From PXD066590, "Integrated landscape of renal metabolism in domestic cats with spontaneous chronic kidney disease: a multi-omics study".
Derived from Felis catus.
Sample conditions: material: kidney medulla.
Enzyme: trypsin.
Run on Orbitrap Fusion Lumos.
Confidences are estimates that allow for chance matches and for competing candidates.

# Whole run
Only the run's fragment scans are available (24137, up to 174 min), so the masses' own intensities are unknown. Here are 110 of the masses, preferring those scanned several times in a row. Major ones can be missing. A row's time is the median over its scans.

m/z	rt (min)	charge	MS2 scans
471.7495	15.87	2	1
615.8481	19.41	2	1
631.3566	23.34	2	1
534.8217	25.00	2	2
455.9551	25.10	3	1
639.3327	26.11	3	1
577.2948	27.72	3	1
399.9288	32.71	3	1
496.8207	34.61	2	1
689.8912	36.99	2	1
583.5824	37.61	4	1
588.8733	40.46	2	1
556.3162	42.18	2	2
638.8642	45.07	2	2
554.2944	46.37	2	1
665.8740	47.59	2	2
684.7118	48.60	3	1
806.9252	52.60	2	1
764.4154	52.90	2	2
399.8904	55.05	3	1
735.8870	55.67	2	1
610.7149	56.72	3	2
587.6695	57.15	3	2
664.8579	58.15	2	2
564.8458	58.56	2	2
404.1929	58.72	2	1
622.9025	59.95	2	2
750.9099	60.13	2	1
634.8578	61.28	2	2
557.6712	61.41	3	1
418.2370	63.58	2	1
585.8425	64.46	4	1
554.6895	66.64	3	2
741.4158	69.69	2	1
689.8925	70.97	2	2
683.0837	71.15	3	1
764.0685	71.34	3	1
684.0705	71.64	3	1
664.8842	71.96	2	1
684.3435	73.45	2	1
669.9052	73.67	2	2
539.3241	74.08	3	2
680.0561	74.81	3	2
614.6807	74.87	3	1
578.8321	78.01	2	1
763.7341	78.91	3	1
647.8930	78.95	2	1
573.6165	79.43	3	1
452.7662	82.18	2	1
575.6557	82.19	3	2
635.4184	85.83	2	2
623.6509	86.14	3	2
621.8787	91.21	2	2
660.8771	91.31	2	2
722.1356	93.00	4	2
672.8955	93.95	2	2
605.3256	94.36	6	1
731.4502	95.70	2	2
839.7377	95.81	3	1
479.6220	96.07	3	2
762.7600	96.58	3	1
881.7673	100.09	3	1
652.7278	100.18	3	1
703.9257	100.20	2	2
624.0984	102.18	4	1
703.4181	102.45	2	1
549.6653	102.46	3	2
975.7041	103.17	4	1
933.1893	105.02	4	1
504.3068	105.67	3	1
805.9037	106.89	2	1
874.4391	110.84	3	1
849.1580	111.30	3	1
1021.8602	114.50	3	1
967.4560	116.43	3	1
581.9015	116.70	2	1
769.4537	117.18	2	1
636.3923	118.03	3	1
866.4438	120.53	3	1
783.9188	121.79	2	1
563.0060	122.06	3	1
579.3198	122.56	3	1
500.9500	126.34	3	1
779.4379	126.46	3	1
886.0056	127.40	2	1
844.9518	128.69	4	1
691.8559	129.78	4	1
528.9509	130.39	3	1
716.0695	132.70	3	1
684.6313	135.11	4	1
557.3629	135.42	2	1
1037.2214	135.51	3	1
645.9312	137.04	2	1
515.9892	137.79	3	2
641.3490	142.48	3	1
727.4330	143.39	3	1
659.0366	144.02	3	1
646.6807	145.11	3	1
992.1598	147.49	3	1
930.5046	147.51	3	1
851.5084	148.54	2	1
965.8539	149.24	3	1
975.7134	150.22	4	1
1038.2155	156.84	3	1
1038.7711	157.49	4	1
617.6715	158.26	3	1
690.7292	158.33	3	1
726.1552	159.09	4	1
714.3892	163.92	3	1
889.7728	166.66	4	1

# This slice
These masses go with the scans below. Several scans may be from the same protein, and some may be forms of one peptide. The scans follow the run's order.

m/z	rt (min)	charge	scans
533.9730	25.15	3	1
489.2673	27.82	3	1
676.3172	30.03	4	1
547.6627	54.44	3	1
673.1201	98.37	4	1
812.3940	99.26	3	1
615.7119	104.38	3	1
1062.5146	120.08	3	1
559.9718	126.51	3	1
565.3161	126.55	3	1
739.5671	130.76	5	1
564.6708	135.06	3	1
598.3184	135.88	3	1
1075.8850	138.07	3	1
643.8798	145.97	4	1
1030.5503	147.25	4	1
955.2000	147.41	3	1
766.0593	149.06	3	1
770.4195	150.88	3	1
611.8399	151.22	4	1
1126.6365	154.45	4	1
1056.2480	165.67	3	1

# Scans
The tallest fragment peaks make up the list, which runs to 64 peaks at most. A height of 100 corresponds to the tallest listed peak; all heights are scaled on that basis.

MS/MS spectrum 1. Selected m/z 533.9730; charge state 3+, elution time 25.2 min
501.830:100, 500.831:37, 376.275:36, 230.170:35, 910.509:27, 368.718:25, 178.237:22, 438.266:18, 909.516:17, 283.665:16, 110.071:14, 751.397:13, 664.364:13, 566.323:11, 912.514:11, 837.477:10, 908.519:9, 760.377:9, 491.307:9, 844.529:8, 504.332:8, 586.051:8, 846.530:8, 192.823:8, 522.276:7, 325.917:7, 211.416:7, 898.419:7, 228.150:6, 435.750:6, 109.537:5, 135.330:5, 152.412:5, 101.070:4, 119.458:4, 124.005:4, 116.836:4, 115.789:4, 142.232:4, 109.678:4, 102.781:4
What each peak is: 376.275: y1, 504.332: y2, 664.364: y3, 751.397: y4, 438.266: b2, 566.323: b3, 283.665: b3++, 368.718: b5++, 101.070: immonium Q, 110.071: immonium H, 230.170: tag ion
Peptide candidates:
1. (tmt)-AHQLGLSC(cam)QK(tmt): 99%
Source protein: N-acyl-aliphatic-L-amino acid amidohydrolase (GFUS, A0ABI8A0W7)

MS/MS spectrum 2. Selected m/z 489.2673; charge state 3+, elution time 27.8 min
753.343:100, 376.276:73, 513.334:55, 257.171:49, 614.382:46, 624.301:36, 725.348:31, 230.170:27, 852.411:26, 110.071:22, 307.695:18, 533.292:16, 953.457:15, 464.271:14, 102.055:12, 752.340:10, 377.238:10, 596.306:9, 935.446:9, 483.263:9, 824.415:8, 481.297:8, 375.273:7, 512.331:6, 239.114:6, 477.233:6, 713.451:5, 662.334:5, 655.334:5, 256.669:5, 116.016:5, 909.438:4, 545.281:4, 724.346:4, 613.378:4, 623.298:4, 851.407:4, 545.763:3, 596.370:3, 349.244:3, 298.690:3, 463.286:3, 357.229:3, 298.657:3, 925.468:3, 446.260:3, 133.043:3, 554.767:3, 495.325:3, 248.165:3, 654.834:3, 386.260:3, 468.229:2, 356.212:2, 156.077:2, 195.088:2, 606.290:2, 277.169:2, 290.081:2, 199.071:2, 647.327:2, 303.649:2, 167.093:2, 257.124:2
What each peak is: 376.276: y1, 513.334: y2, 257.171: y2++, 614.382: y3, 307.695: y3++, 713.451: y4, 357.229: y4++, 545.281: y7++, 377.238: b1, 464.271: b2, 624.301: b3, 753.343: b4, 852.411: b5, 953.457: b6, 545.763: b7++, 495.325: y2-H2O, 596.370: y3-H2O, 298.690: y3-H2O++, 446.260: b2-H2O, 606.290: b3-H2O, 935.446: b6-H2O, 349.244: a1, 596.306: a3, 725.348: a4, 824.415: a5, 925.468: a6, 483.263: prec-H2O+++, 239.114: internal TH, 290.081: internal C(cam)E, 102.055: immonium E, 110.071: immonium H, 133.043: immonium C(cam), 230.170: tag ion
Peptide candidates:
1. (tmt)-FSC(cam)EVTHK(tmt): 99%
Source protein: Ig kappa chain (A0A291NH05)

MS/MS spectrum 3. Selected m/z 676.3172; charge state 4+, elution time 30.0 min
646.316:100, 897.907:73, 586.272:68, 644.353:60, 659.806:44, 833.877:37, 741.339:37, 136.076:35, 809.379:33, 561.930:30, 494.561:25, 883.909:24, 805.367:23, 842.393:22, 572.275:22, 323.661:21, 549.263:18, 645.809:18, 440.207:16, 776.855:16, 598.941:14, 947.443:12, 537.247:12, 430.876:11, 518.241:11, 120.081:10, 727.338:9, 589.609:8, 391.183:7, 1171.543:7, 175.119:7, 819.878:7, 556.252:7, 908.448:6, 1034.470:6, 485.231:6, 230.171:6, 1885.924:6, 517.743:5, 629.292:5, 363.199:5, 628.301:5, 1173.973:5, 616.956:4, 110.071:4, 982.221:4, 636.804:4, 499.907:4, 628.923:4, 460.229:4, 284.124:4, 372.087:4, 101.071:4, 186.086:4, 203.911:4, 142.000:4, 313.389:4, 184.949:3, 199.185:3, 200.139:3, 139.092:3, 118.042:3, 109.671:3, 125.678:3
What each peak is: 175.119: y1, 363.199: y3, 549.263: y5, 646.316: y6, 323.661: y6++, 809.379: y7, 908.448: y8, 1034.470: b6, 517.743: b6++, 1171.543: b7, 586.272: b7++, 391.183: b7+++, 659.806: b8++, 440.207: b8+++, 741.339: b9++, 494.561: b9+++, 776.855: b10++, 518.241: b10+++, 805.367: b11++, 537.247: b11+++, 833.877: b12++, 556.252: b12+++, 897.907: b13++, 598.941: b13+++, 947.443: b14++, 628.301: y6-H2O, 629.292: y6-NH3, 186.086: internal GQ, 284.124: internal PGE, 101.071: immonium Q, 110.071: immonium H, 120.081: immonium F, 136.076: immonium Y, 230.171: tag ion
Peptide candidates:
1. (tmt)-TREEEC(cam)HFYAGGQVYPGETSR: 99%
Source protein: thioredoxin-dependent peroxiredoxin (PRDX4, A0ABI7W0Z5)

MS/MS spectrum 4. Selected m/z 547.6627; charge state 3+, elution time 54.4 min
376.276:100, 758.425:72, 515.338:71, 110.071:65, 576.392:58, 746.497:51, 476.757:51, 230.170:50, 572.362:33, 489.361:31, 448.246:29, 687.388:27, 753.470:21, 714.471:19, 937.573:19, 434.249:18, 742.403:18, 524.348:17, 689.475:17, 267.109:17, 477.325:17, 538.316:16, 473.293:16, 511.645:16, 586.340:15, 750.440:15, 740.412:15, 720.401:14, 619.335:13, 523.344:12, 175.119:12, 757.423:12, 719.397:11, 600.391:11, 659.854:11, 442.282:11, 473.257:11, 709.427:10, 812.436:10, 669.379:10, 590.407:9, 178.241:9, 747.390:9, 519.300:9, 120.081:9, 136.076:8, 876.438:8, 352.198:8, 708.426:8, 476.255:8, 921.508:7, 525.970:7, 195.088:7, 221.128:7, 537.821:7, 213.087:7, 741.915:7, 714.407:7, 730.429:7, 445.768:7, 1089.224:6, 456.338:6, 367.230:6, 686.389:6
What each peak is: 376.276: y1, 489.361: y2, 576.392: y3, 689.475: y4, 746.497: y5, 442.282: y6++, 473.257: b2, 586.340: b3, 687.388: b4, 758.425: b5, 448.246: b6++, 476.757: b7++, 937.573: y7-NH3, 669.379: b4-H2O, 740.412: b5-H2O, 730.429: a5, 195.088: internal HG, 110.071: immonium H, 230.170: tag ion
Peptide candidates:
1. (tmt)-QDLTAHGISIK(tmt): 99%
Source protein: cysteine--tRNA ligase (CARS2, A0ABI7WHH2)

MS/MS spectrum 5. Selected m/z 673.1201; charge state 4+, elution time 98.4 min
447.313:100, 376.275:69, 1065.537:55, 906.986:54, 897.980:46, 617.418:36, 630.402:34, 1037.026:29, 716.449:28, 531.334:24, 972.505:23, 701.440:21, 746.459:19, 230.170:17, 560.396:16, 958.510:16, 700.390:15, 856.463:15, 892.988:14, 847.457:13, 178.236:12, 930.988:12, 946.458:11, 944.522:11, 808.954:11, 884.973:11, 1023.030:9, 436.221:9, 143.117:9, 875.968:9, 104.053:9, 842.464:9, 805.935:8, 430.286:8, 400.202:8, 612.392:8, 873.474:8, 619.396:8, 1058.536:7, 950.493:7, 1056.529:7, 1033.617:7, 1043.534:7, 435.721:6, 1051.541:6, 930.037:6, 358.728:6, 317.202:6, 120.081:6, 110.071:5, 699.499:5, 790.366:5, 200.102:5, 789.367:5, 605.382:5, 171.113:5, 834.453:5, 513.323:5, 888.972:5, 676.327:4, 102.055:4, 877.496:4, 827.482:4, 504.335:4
What each peak is: 376.275: y1, 447.313: y2, 560.396: y3, 617.418: y4, 746.459: y5, 877.496: y6, 808.954: y13++, 873.474: y14++, 930.988: y15++, 317.202: b1, 430.286: b2, 531.334: b3, 630.402: b4, 701.440: b5, 944.522: b7, 700.390: b11++, 805.935: b13++, 856.463: b14++, 906.986: b15++, 972.505: b16++, 1037.026: b17++, 1065.537: b18++, 513.323: b3-H2O, 612.392: b4-H2O, 847.457: b14-H2O++, 897.980: b15-H2O++, 143.117: internal VA-CO, 171.113: internal VA, 200.102: internal AQ, 102.055: immonium E, 104.053: immonium M, 230.170: tag ion
Peptide candidates:
1. (tmt)-SITVAQDEGIRPNTTMEGLAK(tmt): 99%
Source protein: Acetyl-CoA acyltransferase 1 (ACAA1, A0ABI7WP67)

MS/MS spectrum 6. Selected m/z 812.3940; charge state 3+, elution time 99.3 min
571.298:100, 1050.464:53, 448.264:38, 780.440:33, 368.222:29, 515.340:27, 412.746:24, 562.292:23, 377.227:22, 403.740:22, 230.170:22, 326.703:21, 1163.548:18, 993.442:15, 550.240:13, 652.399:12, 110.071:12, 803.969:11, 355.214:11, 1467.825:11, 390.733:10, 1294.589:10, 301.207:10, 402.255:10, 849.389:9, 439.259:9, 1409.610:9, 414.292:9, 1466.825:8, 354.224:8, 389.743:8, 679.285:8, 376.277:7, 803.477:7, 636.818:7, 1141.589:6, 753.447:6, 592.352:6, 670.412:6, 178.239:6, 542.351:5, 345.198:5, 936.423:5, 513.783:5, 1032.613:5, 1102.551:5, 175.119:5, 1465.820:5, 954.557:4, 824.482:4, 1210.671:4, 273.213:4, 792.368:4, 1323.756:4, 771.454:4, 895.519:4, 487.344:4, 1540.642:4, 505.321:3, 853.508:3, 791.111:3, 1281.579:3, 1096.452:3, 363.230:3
What each peak is: 175.119: y1, 550.240: y4, 679.285: y5, 792.368: y6, 849.389: y7, 936.423: y8, 993.442: y9, 1050.464: y10, 1163.548: y11, 1294.589: y12, 1409.610: y13, 402.255: b2, 515.340: b3, 652.399: b4, 326.703: b4++, 753.447: b5, 377.227: b5++, 824.482: b6, 412.746: b6++, 895.519: b7, 448.264: b7++, 513.783: b8++, 1141.589: b9, 571.298: b9++, 636.818: b10++, 368.222: b5-H2O++, 403.740: b6-H2O++, 439.259: b7-H2O++, 562.292: b9-H2O++, 487.344: a3, 110.071: immonium H, 230.170: tag ion
Peptide candidates:
1. (tmt)-TAIHTAAMDMLGGSGIESQC(cam)R: 98%
Source protein: Hydroxysteroid dehydrogenase-like protein 2 (HSDL2, A0ABI7WY11)

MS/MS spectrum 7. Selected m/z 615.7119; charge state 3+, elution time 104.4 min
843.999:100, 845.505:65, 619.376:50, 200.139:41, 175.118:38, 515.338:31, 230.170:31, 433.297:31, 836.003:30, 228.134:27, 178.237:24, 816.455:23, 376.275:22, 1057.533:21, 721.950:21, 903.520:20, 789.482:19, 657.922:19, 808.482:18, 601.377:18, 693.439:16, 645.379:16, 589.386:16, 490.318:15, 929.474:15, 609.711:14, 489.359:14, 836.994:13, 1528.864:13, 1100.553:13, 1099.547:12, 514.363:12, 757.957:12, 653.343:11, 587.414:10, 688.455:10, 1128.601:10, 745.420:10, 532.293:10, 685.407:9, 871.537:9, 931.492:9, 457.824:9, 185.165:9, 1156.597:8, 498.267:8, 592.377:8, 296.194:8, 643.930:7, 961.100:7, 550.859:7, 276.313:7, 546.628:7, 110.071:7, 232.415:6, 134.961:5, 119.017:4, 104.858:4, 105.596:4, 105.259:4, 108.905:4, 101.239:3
What each peak is: 175.118: y1, 745.420: y7, 816.455: y8, 757.957: y12++, 457.824: b4++, 515.338: b5++, 550.859: b6++, 601.377: b7++, 657.922: b8++, 693.439: b9++, 721.950: b10++, 836.003: b12++, 592.377: b7-H2O++, 609.711: prec-H2O+++, 645.379: internal K(tmt)DAT, 230.170: tag ion
Peptide candidates:
1. (tmt)-TILK(tmt)DATLAGLDR: 99%
Source protein: enoyl-CoA hydratase (HADHA, A0ABI7XMS2)

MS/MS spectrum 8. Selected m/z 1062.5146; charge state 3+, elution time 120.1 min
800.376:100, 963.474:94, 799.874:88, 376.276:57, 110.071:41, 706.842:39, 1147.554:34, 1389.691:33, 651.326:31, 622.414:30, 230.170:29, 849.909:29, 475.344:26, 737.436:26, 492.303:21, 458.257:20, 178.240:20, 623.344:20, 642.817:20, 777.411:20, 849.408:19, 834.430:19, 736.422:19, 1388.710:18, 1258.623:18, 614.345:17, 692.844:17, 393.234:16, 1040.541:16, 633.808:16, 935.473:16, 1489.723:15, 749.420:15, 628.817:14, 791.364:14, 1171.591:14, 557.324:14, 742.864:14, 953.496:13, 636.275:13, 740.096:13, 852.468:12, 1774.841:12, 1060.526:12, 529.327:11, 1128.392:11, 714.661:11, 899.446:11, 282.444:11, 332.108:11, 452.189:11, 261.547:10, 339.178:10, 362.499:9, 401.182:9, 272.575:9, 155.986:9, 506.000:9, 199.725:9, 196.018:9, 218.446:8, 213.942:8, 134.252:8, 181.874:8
What each peak is: 376.276: y1, 475.344: y2, 622.414: y3, 737.436: y4, 852.468: y5, 1040.541: y7, 1171.591: y8, 1258.623: y9, 458.257: b3, 557.324: b4, 614.345: b5, 777.411: b6, 834.430: b7, 963.474: b8, 1060.526: b9, 1147.554: b10, 642.817: b11++, 706.842: b12++, 799.874: b14++, 849.408: b15++, 633.808: b11-H2O++, 791.364: b14-NH3++, 529.327: a4, 935.473: a8, 332.108: internal TDD, 452.189: internal HQAD, 636.275: internal PSHQAD, 110.071: immonium H, 230.170: tag ion, 800.376: b14++ isotope, 849.909: b15++ isotope
Peptide candidates:
1. (tmt)-GGNVGYGEPSHQADVVMSMSTDDFVK(tmt): 99%
Source protein: Hydroxysteroid dehydrogenase-like protein 2 (HSDL2, A0ABI7WY11)

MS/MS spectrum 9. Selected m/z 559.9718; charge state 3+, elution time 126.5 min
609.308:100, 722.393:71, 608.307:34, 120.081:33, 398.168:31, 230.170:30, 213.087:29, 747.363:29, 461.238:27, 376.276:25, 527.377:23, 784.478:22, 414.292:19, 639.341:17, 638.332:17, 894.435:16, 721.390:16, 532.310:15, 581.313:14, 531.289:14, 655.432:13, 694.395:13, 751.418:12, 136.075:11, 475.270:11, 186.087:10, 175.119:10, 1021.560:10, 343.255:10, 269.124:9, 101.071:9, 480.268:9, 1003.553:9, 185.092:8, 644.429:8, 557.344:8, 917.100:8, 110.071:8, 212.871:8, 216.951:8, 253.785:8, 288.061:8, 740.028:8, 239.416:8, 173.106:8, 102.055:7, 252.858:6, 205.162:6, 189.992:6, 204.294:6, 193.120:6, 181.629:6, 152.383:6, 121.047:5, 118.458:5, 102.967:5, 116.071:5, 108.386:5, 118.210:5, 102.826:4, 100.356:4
What each peak is: 175.119: y1, 531.289: y4, 747.363: y6, 894.435: y7, 343.255: b1, 414.292: b2, 527.377: b3, 655.432: b4, 784.478: b5, 101.071: immonium Q, 102.055: immonium E, 120.081: immonium F, 230.170: tag ion
Peptide candidates:
1. (tmt)-LALQEFSELNER: 99%
Source protein: non-specific serine/threonine protein kinase (CDC42BPB, A0ABI7X6C2)

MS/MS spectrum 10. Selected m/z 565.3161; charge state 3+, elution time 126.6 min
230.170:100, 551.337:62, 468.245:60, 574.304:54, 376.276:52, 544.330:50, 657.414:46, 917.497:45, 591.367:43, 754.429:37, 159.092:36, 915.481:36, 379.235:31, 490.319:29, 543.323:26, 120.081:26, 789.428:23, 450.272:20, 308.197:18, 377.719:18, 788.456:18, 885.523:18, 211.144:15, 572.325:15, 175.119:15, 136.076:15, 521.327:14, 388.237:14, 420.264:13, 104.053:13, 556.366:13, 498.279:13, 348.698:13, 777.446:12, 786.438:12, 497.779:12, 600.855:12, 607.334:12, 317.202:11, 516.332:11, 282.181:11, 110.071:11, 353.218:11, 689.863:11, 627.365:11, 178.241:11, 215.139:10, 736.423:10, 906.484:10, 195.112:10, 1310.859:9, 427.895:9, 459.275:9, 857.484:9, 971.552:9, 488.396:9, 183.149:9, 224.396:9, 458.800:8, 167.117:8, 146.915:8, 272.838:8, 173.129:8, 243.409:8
What each peak is: 376.276: y1, 490.319: y2, 591.367: y3, 777.446: y4, 906.484: y5, 544.330: b3, 657.414: b4, 788.456: b5, 917.497: b6, 516.332: a3, 104.053: immonium M, 159.092: immonium W, 230.170: tag ion
Peptide candidates:
1. (tmt)-VSQLMEWTNK(tmt): 98%
Source protein: Dolichyl-diphosphooligosaccharide--protein glycosyltransferase subunit MAGT1 (MAGT1, A0ABI7VSW2)

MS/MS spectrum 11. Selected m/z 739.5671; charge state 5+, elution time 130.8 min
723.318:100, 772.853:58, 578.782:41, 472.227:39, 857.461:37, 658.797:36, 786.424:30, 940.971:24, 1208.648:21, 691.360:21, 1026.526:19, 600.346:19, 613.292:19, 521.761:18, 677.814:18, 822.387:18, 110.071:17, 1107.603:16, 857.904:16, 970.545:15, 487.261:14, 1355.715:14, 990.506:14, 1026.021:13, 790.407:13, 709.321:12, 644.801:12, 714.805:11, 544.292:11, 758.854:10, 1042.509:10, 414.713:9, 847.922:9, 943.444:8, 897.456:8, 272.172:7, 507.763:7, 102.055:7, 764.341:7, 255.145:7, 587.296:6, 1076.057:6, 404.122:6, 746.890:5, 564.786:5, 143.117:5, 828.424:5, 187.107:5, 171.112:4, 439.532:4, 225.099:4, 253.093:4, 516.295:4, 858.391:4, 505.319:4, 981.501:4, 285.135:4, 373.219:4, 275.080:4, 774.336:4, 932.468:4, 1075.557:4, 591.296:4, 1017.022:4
What each peak is: 272.172: y2, 373.219: y3, 487.261: y4, 600.346: y5, 786.424: y6, 857.461: y7, 970.545: y8, 1107.603: y9, 1208.648: y10, 1355.715: y11, 746.890: y12++, 790.407: y13++, 847.922: y14++, 897.456: y15++, 940.971: y16++, 990.506: y17++, 1026.021: y18++, 1075.557: y19++, 544.292: b3, 691.360: b4, 828.424: b5, 414.713: b5++, 943.444: b6, 472.227: b6++, 1042.509: b7, 521.761: b7++, 578.782: b8++, 658.797: b9++, 723.318: b10++, 772.853: b11++, 822.387: b12++, 857.904: b13++, 255.145: y2-NH3, 981.501: y17-H2O++, 1017.022: y18-H2O++, 714.805: b10-NH3++, 764.341: b11-NH3++, 516.295: a3, 143.117: internal VA-CO, 171.112: internal VA, 187.107: internal VS, 225.099: internal SH, 253.093: internal HD, 275.080: internal NC(cam), 285.135: internal FH, 404.122: internal NC(cam)E, 102.055: immonium E, 110.071: immonium H, 1026.526: y18++ isotope, 1076.057: y19++ isotope
Peptide candidates:
1. (tmt)-ANEFHDVNC(cam)EVVAVSVDSHFTHLAWINTPR: 99%
Source protein: Thioredoxin-dependent peroxide reductase, mitochondrial (PRDX3, A0ABI7WRS3)

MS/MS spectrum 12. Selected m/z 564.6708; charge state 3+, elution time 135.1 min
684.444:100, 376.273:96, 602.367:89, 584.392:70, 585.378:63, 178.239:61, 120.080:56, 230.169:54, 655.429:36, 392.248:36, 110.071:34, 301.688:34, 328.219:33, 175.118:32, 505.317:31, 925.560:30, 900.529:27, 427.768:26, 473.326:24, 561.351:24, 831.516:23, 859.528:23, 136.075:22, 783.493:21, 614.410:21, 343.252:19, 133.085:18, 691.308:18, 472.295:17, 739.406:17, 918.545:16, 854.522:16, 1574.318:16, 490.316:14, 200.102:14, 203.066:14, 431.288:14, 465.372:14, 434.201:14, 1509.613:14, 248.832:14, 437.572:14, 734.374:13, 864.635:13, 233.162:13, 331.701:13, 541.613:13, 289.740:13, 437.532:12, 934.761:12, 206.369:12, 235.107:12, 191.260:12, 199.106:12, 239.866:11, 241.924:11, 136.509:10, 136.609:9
What each peak is: 376.273: y1, 505.317: y2, 602.367: y3, 301.688: y3++, 343.252: b1, 472.295: b2, 585.378: b3, 684.444: b4, 831.516: b5, 918.545: b6, 900.529: b6-H2O, 120.080: immonium F, 230.169: tag ion
Peptide candidates:
1. (tmt)-IELVFSATPEK(tmt): 99%
Source protein: Tensin 3 (TNS3, A0ABI7X8N7)

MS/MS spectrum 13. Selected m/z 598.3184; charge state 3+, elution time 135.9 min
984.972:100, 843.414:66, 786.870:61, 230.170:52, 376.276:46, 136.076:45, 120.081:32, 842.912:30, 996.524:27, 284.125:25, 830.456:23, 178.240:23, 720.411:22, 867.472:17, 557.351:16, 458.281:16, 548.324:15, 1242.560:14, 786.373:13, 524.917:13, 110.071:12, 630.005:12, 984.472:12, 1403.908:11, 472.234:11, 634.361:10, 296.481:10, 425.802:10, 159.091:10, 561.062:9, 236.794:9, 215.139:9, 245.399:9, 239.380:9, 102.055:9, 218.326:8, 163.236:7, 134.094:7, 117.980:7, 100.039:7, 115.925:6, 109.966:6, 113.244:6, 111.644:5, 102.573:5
What each peak is: 376.276: y1, 634.361: y3, 458.281: b2, 557.351: b3, 720.411: b4, 996.524: b6, 102.055: immonium E, 120.081: immonium F, 136.076: immonium Y, 230.170: tag ion
Peptide candidates:
1. (tmt)-LDVYFEYEEK(tmt): 99%
Source protein: Sec1 family domain containing 1 (SCFD1, A0ABI7YZY4)

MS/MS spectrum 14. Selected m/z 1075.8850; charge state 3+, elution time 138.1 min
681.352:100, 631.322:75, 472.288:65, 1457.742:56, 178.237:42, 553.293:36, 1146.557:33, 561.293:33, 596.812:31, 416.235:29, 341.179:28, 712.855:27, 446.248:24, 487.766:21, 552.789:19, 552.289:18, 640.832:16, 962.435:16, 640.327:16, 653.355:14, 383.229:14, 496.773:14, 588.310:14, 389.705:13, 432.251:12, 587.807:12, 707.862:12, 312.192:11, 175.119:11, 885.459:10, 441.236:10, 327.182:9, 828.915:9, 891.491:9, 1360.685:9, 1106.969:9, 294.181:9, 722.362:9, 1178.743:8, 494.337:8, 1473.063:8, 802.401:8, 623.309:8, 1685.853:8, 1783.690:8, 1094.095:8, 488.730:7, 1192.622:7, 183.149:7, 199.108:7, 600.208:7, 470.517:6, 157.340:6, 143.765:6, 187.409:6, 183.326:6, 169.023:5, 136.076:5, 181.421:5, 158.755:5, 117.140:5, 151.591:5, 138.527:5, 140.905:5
What each peak is: 175.119: y1, 472.288: y4, 802.401: y7, 962.435: y8, 1146.557: y10, 1360.685: y12, 1457.742: y13, 416.235: b2, 553.293: b3, 681.352: b4, 341.179: b4++, 389.705: b5++, 891.491: b6, 446.248: b6++, 496.773: b7++, 561.293: b8++, 1192.622: b9, 596.812: b9++, 640.327: b10++, 487.766: b7-H2O++, 552.289: b8-H2O++, 587.807: b9-H2O++, 631.322: b10-H2O++, 712.855: b11-H2O++, 653.355: a4, 199.108: internal PT, 294.181: internal PLT-H2O, 312.192: internal PLT, 383.229: internal PTIA, 441.236: internal PLTE, 136.076: immonium Y, 552.789: b8-H2O++ isotope, 588.310: b9-H2O++ isotope, 640.832: b10++ isotope
Peptide candidates:
1. (tmt)-ADHQPLTEASYVNLPTIALC(cam)NTDSPLR: 99%
Source protein: Small ribosomal subunit protein uS2 (RPSA, A0ABI7WWY9)

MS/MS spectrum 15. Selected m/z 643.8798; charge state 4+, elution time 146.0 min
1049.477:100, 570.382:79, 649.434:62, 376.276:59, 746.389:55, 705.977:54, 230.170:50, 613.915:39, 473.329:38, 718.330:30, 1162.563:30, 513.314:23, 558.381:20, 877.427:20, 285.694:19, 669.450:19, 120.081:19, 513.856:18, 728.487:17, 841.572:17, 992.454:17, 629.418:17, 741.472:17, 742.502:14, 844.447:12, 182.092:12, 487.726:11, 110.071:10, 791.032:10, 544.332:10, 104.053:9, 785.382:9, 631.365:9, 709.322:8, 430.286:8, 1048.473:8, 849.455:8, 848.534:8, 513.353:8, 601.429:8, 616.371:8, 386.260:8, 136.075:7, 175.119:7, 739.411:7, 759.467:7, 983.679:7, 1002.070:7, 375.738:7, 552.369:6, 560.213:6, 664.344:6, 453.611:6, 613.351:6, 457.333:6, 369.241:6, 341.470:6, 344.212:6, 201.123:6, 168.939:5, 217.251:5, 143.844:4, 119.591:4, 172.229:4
What each peak is: 376.276: y1, 473.329: y2, 570.382: y3, 285.694: y3++, 669.450: y4, 513.856: y5++, 613.915: y7++, 649.434: y8++, 705.977: y9++, 791.032: y11++, 430.286: b2, 544.332: b3, 631.365: b4, 746.389: b5, 877.427: b6, 992.454: b7, 1049.477: b8, 1162.563: b9, 1002.070: b15++, 552.369: y3-H2O, 613.351: b4-H2O, 201.123: internal SL, 457.333: internal K(tmt)V, 558.381: internal SLK(tmt), 629.418: internal ASLK(tmt), 104.053: immonium M, 230.170: tag ion
Peptide candidates:
1. (tmt)-SLNSDMDGILASLK(tmt)VPPK(tmt): 99%
Source protein: enoyl-CoA hydratase (HADHA, A0ABI7XMS2)

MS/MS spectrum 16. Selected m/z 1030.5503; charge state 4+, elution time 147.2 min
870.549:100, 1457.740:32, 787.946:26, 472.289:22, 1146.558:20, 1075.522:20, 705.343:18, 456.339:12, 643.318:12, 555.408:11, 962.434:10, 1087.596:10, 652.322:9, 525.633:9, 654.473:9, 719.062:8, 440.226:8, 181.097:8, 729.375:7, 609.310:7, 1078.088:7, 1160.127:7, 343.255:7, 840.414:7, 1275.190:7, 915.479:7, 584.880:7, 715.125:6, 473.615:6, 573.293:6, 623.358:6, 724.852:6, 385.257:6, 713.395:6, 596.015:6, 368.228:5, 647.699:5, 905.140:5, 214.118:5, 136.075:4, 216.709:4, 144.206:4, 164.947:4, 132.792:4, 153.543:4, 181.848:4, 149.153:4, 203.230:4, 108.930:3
Relative to scan 14, this peptide measures about 893.54 Da heavier. Shared peaks include scan 14's y4, y8, y10 and y13. Shifted by that mass, divided by the ion's charge: that scan's b4++ to 787.946 (b12++ here).
What each peak is: 385.257: y3, 472.289: y4, 962.434: y8, 1075.522: y9, 1146.558: y10, 1457.740: y13, 729.375: y13++, 343.255: b1, 456.339: b2, 555.408: b3, 654.473: b4, 870.549: b6, 787.946: b12++, 525.633: b12+++, 1275.190: b21++, 368.228: y3-NH3, 1078.088: b18-H2O++, 214.118: internal VN, 440.226: internal DPRA, 705.343: internal PRADHQ, 136.075: immonium Y
Peptide candidates:
1. (tmt)-LLVVTDPRADHQPLTEASYVNLPTIALC(cam)NTDSPLR: 90%
Source protein: Small ribosomal subunit protein uS2 (RPSA, A0ABI7WWY9)

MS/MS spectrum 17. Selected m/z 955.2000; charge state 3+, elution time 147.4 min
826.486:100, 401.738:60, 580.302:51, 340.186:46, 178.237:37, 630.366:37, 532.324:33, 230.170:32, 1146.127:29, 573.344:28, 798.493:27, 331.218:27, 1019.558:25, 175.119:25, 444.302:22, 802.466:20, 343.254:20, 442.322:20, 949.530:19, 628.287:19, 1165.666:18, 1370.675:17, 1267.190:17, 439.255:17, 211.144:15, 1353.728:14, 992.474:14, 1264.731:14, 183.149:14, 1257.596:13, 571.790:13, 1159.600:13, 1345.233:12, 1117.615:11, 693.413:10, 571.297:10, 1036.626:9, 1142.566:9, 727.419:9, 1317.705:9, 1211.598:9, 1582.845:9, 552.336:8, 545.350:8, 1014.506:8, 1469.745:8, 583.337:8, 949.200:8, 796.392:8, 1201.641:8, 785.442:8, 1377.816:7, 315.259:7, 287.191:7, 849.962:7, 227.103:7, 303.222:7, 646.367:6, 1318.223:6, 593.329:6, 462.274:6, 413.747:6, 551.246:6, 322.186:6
What each peak is: 175.119: y1, 322.186: y2, 532.324: y4, 802.466: y6, 401.738: y6++, 1159.600: y9, 580.302: y9++, 849.962: y14++, 1019.558: y17++, 1117.615: y19++, 1146.127: y20++, 1267.190: y22++, 331.218: b1, 444.302: b2, 573.344: b3, 630.366: b4, 727.419: b5, 826.486: b6, 1036.626: b8, 1165.666: b9, 1264.731: b10, 1377.816: b11, 1345.233: b22++, 785.442: y6-NH3, 1014.506: y8-NH3, 1142.566: y9-NH3, 571.297: y9-H2O++, 571.790: y9-NH3++, 1257.596: y10-NH3, 1370.675: y11-NH3, 1469.745: y12-NH3, 1582.845: y13-NH3, 1201.641: y21-H2O++, 303.222: a1, 545.350: a3, 798.493: a6, 949.200: prec-H2O+++, 949.530: prec-NH3+++, 183.149: internal PL-CO, 211.144: internal PL, 340.186: internal PLE, 439.255: internal VPLE, 552.336: internal PLEVI, 230.170: tag ion
Peptide candidates:
1. (tmt)-TLEGPVPLEVIVIDQNDNRPIFR: 99%
Source protein: Cadherin-13 (CDH13, A0ABI7WFR5)

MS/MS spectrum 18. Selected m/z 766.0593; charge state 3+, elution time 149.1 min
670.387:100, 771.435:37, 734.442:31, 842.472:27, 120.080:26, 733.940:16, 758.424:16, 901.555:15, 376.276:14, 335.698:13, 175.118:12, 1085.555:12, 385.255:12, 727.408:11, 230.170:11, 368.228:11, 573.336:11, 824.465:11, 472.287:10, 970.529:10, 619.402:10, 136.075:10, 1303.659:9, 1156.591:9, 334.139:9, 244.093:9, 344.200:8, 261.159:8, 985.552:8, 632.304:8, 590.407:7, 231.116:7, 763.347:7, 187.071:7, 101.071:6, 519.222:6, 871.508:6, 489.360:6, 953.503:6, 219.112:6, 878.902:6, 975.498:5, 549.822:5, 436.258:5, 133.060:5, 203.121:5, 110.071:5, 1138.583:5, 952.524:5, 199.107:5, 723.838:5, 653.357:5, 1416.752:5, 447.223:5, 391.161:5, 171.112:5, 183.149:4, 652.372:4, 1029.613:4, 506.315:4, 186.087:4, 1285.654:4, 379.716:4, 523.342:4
What each peak is: nothing assigned
Peptide candidates: no confident match

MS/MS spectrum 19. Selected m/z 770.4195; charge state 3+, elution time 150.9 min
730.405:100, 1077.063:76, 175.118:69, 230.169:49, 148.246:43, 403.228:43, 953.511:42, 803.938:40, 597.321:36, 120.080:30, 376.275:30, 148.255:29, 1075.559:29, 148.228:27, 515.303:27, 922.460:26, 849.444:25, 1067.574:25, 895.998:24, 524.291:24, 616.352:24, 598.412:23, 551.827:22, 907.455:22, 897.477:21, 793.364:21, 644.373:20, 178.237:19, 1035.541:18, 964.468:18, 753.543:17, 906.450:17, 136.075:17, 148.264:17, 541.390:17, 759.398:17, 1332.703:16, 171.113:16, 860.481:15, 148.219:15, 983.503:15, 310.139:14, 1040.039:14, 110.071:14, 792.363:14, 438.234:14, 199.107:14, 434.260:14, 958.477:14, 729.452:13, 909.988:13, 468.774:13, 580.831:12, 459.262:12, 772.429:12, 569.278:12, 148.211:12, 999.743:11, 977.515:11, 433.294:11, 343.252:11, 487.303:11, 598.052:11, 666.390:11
What each peak is: 175.118: y1, 644.373: y5, 759.398: y6, 922.460: y7, 1035.541: y8, 1332.703: y11, 541.390: b3, 598.412: b4, 729.452: b5, 136.075: immonium Y, 230.169: tag ion
Peptide candidates:
1. (tmt)-VIVGMM(ox)TPTVLYDVQELR: 95%
Source protein: Annexin (ANXA5, A0ABI7ZFW7)
Looks chimeric with: (tmt)-LGDTK(tmt)ELEDFIADLDR [z=3] - 403.228: y3, 515.303: b3, 616.352: b4, 849.444: y7, 964.468: y8

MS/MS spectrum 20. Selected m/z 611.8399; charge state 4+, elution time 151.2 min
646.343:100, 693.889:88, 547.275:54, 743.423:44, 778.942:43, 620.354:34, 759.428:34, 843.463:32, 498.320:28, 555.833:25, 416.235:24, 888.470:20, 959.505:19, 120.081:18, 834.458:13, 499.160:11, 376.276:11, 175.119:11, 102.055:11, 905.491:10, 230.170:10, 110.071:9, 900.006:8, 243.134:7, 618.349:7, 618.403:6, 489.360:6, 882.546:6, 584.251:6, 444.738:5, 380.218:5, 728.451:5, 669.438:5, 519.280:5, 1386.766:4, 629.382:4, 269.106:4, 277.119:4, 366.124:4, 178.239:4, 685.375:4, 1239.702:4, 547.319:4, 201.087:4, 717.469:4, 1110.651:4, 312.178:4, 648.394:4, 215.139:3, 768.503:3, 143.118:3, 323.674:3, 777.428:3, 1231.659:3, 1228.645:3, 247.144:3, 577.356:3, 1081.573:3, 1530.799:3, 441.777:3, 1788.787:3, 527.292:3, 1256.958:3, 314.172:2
What each peak is: 175.119: y1, 312.178: y2, 669.438: y3, 768.503: y4, 882.546: y5, 441.777: y5++, 498.320: y6++, 1110.651: y7, 555.833: y7++, 1239.702: y8, 620.354: y8++, 1386.766: y9, 693.889: y9++, 743.423: y10++, 778.942: y11++, 843.463: y12++, 900.006: y13++, 416.235: b2, 547.275: b3, 646.343: b4, 759.428: b5, 888.470: b6, 959.505: b7, 547.319: y7-NH3++, 685.375: y9-NH3++, 834.458: y12-H2O++, 519.280: a3, 618.349: a4, 201.087: internal EA, 215.139: internal IE-CO, 243.134: internal IE, 247.144: internal VF, 277.119: internal FE, 314.172: internal IEA, 102.055: immonium E, 110.071: immonium H, 120.081: immonium F, 230.170: tag ion
Peptide candidates:
1. (tmt)-ADMVIEAVFEDLNVK(tmt)HR: 99%
Source protein: enoyl-CoA hydratase (HADHA, A0ABI7XMS2)

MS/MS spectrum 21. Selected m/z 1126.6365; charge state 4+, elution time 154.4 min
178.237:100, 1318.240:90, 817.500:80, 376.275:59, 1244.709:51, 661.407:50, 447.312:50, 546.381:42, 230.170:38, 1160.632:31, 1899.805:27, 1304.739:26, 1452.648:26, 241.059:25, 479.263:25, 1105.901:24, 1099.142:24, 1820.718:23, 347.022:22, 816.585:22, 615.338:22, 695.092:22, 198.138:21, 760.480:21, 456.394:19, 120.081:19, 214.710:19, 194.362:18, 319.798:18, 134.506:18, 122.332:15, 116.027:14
What each peak is: 376.275: y1, 447.312: y2, 546.381: y3, 661.407: y4, 760.480: y5, 817.500: y6, 1160.632: y9, 1099.142: b16++, 1244.709: b19++, 1318.240: b20++, 120.081: immonium F, 230.170: tag ion
Peptide candidates:
1. ILQEGVDPK(tmt)K(tmt)LDSLTTSFGFPVGAATLVDEVGVDVAK(tmt): 90%
Source protein: enoyl-CoA hydratase (HADHA, A0ABI7XMS2)

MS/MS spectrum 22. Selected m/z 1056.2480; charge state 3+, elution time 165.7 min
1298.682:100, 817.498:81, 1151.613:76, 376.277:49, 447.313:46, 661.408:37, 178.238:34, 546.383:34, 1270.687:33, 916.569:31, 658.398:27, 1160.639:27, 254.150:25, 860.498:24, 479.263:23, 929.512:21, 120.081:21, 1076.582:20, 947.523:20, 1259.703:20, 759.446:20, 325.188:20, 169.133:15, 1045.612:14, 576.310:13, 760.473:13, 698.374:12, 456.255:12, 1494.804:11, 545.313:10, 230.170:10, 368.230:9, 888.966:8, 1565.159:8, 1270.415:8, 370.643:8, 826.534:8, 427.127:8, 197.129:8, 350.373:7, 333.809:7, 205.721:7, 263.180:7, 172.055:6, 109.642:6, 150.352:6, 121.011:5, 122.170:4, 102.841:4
Against scan 21, the neutral mass is about 1336.79 Da lighter. The peaks in common include that scan's y1, y2, y3, y4, y5, y6 and y9.
What each peak is: 376.277: y1, 447.313: y2, 546.383: y3, 661.408: y4, 760.473: y5, 817.498: y6, 916.569: y7, 1045.612: y8, 1160.639: y9, 1259.703: y10, 545.313: b3, 658.398: b4, 759.446: b5, 860.498: b6, 947.523: b7, 1151.613: b9, 1298.682: b10, 1494.804: b12, 929.512: b7-H2O, 1076.582: b8-H2O, 1270.687: a10, 169.133: internal PV-CO, 197.129: internal PV, 254.150: internal PVG, 325.188: internal PVGA, 120.081: immonium F, 230.170: tag ion
Peptide candidates:
1. (tmt)-LDSLTTSFGFPVGAATLVDEVGVDVAK(tmt): 99%
Source protein: enoyl-CoA hydratase (HADHA, A0ABI7XMS2)

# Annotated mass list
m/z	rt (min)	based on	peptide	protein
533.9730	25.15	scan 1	(tmt)-AHQLGLSC(cam)QK(tmt)	GFUS
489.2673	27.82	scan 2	(tmt)-FSC(cam)EVTHK(tmt)	Ig kappa chain (A0A291NH05)
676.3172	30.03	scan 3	(tmt)-TREEEC(cam)HFYAGGQVYPGETSR	PRDX4
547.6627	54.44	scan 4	(tmt)-QDLTAHGISIK(tmt)	CARS2
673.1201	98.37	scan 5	(tmt)-SITVAQDEGIRPNTTMEGLAK(tmt)	ACAA1
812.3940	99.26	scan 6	(tmt)-TAIHTAAMDMLGGSGIESQC(cam)R	HSDL2
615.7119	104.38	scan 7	(tmt)-TILK(tmt)DATLAGLDR	HADHA
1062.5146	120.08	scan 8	(tmt)-GGNVGYGEPSHQADVVMSMSTDDFVK(tmt)	HSDL2
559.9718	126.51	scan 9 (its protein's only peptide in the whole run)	(tmt)-LALQEFSELNER	CDC42BPB (rests on one peptide)
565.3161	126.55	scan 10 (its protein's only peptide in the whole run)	(tmt)-VSQLMEWTNK(tmt)	MAGT1 (rests on one peptide)
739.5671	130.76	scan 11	(tmt)-ANEFHDVNC(cam)EVVAVSVDSHFTHLAWINTPR	PRDX3
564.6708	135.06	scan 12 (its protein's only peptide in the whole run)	(tmt)-IELVFSATPEK(tmt)	TNS3 (rests on one peptide)
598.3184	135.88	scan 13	(tmt)-LDVYFEYEEK(tmt)	SCFD1
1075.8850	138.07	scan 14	(tmt)-ADHQPLTEASYVNLPTIALC(cam)NTDSPLR	RPSA
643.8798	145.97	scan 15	(tmt)-SLNSDMDGILASLK(tmt)VPPK(tmt)	HADHA
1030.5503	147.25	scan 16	(tmt)-LLVVTDPRADHQPLTEASYVNLPTIALC(cam)NTDSPLR	RPSA
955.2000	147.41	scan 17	(tmt)-TLEGPVPLEVIVIDQNDNRPIFR	CDH13
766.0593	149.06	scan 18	unassigned	-
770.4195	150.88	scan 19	(tmt)-VIVGMM(ox)TPTVLYDVQELR	ANXA5
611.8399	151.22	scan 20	(tmt)-ADMVIEAVFEDLNVK(tmt)HR	HADHA
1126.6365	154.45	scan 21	ILQEGVDPK(tmt)K(tmt)LDSLTTSFGFPVGAATLVDEVGVDVAK(tmt)	HADHA
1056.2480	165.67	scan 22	(tmt)-LDSLTTSFGFPVGAATLVDEVGVDVAK(tmt)	HADHA

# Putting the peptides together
- Scans 6 and 8: 2 peptides of Hydroxysteroid dehydrogenase-like protein 2 (HSDL2, A0ABI7WY11). These scans cover residues 199-219 and 353-378 of its 418 residues.
- Scans 7, 15, 20, 21 and 22: 5 peptides of enoyl-CoA hydratase (HADHA, A0ABI7XMS2). These scans cover residues 387-399, 441-457, 561-597 and 647-664 of its 791 residues.
- Scans 14 and 16: 2 peptides of Small ribosomal subunit protein uS2 (RPSA, A0ABI7WWY9). These scans cover residues 121-155 of its 295 residues.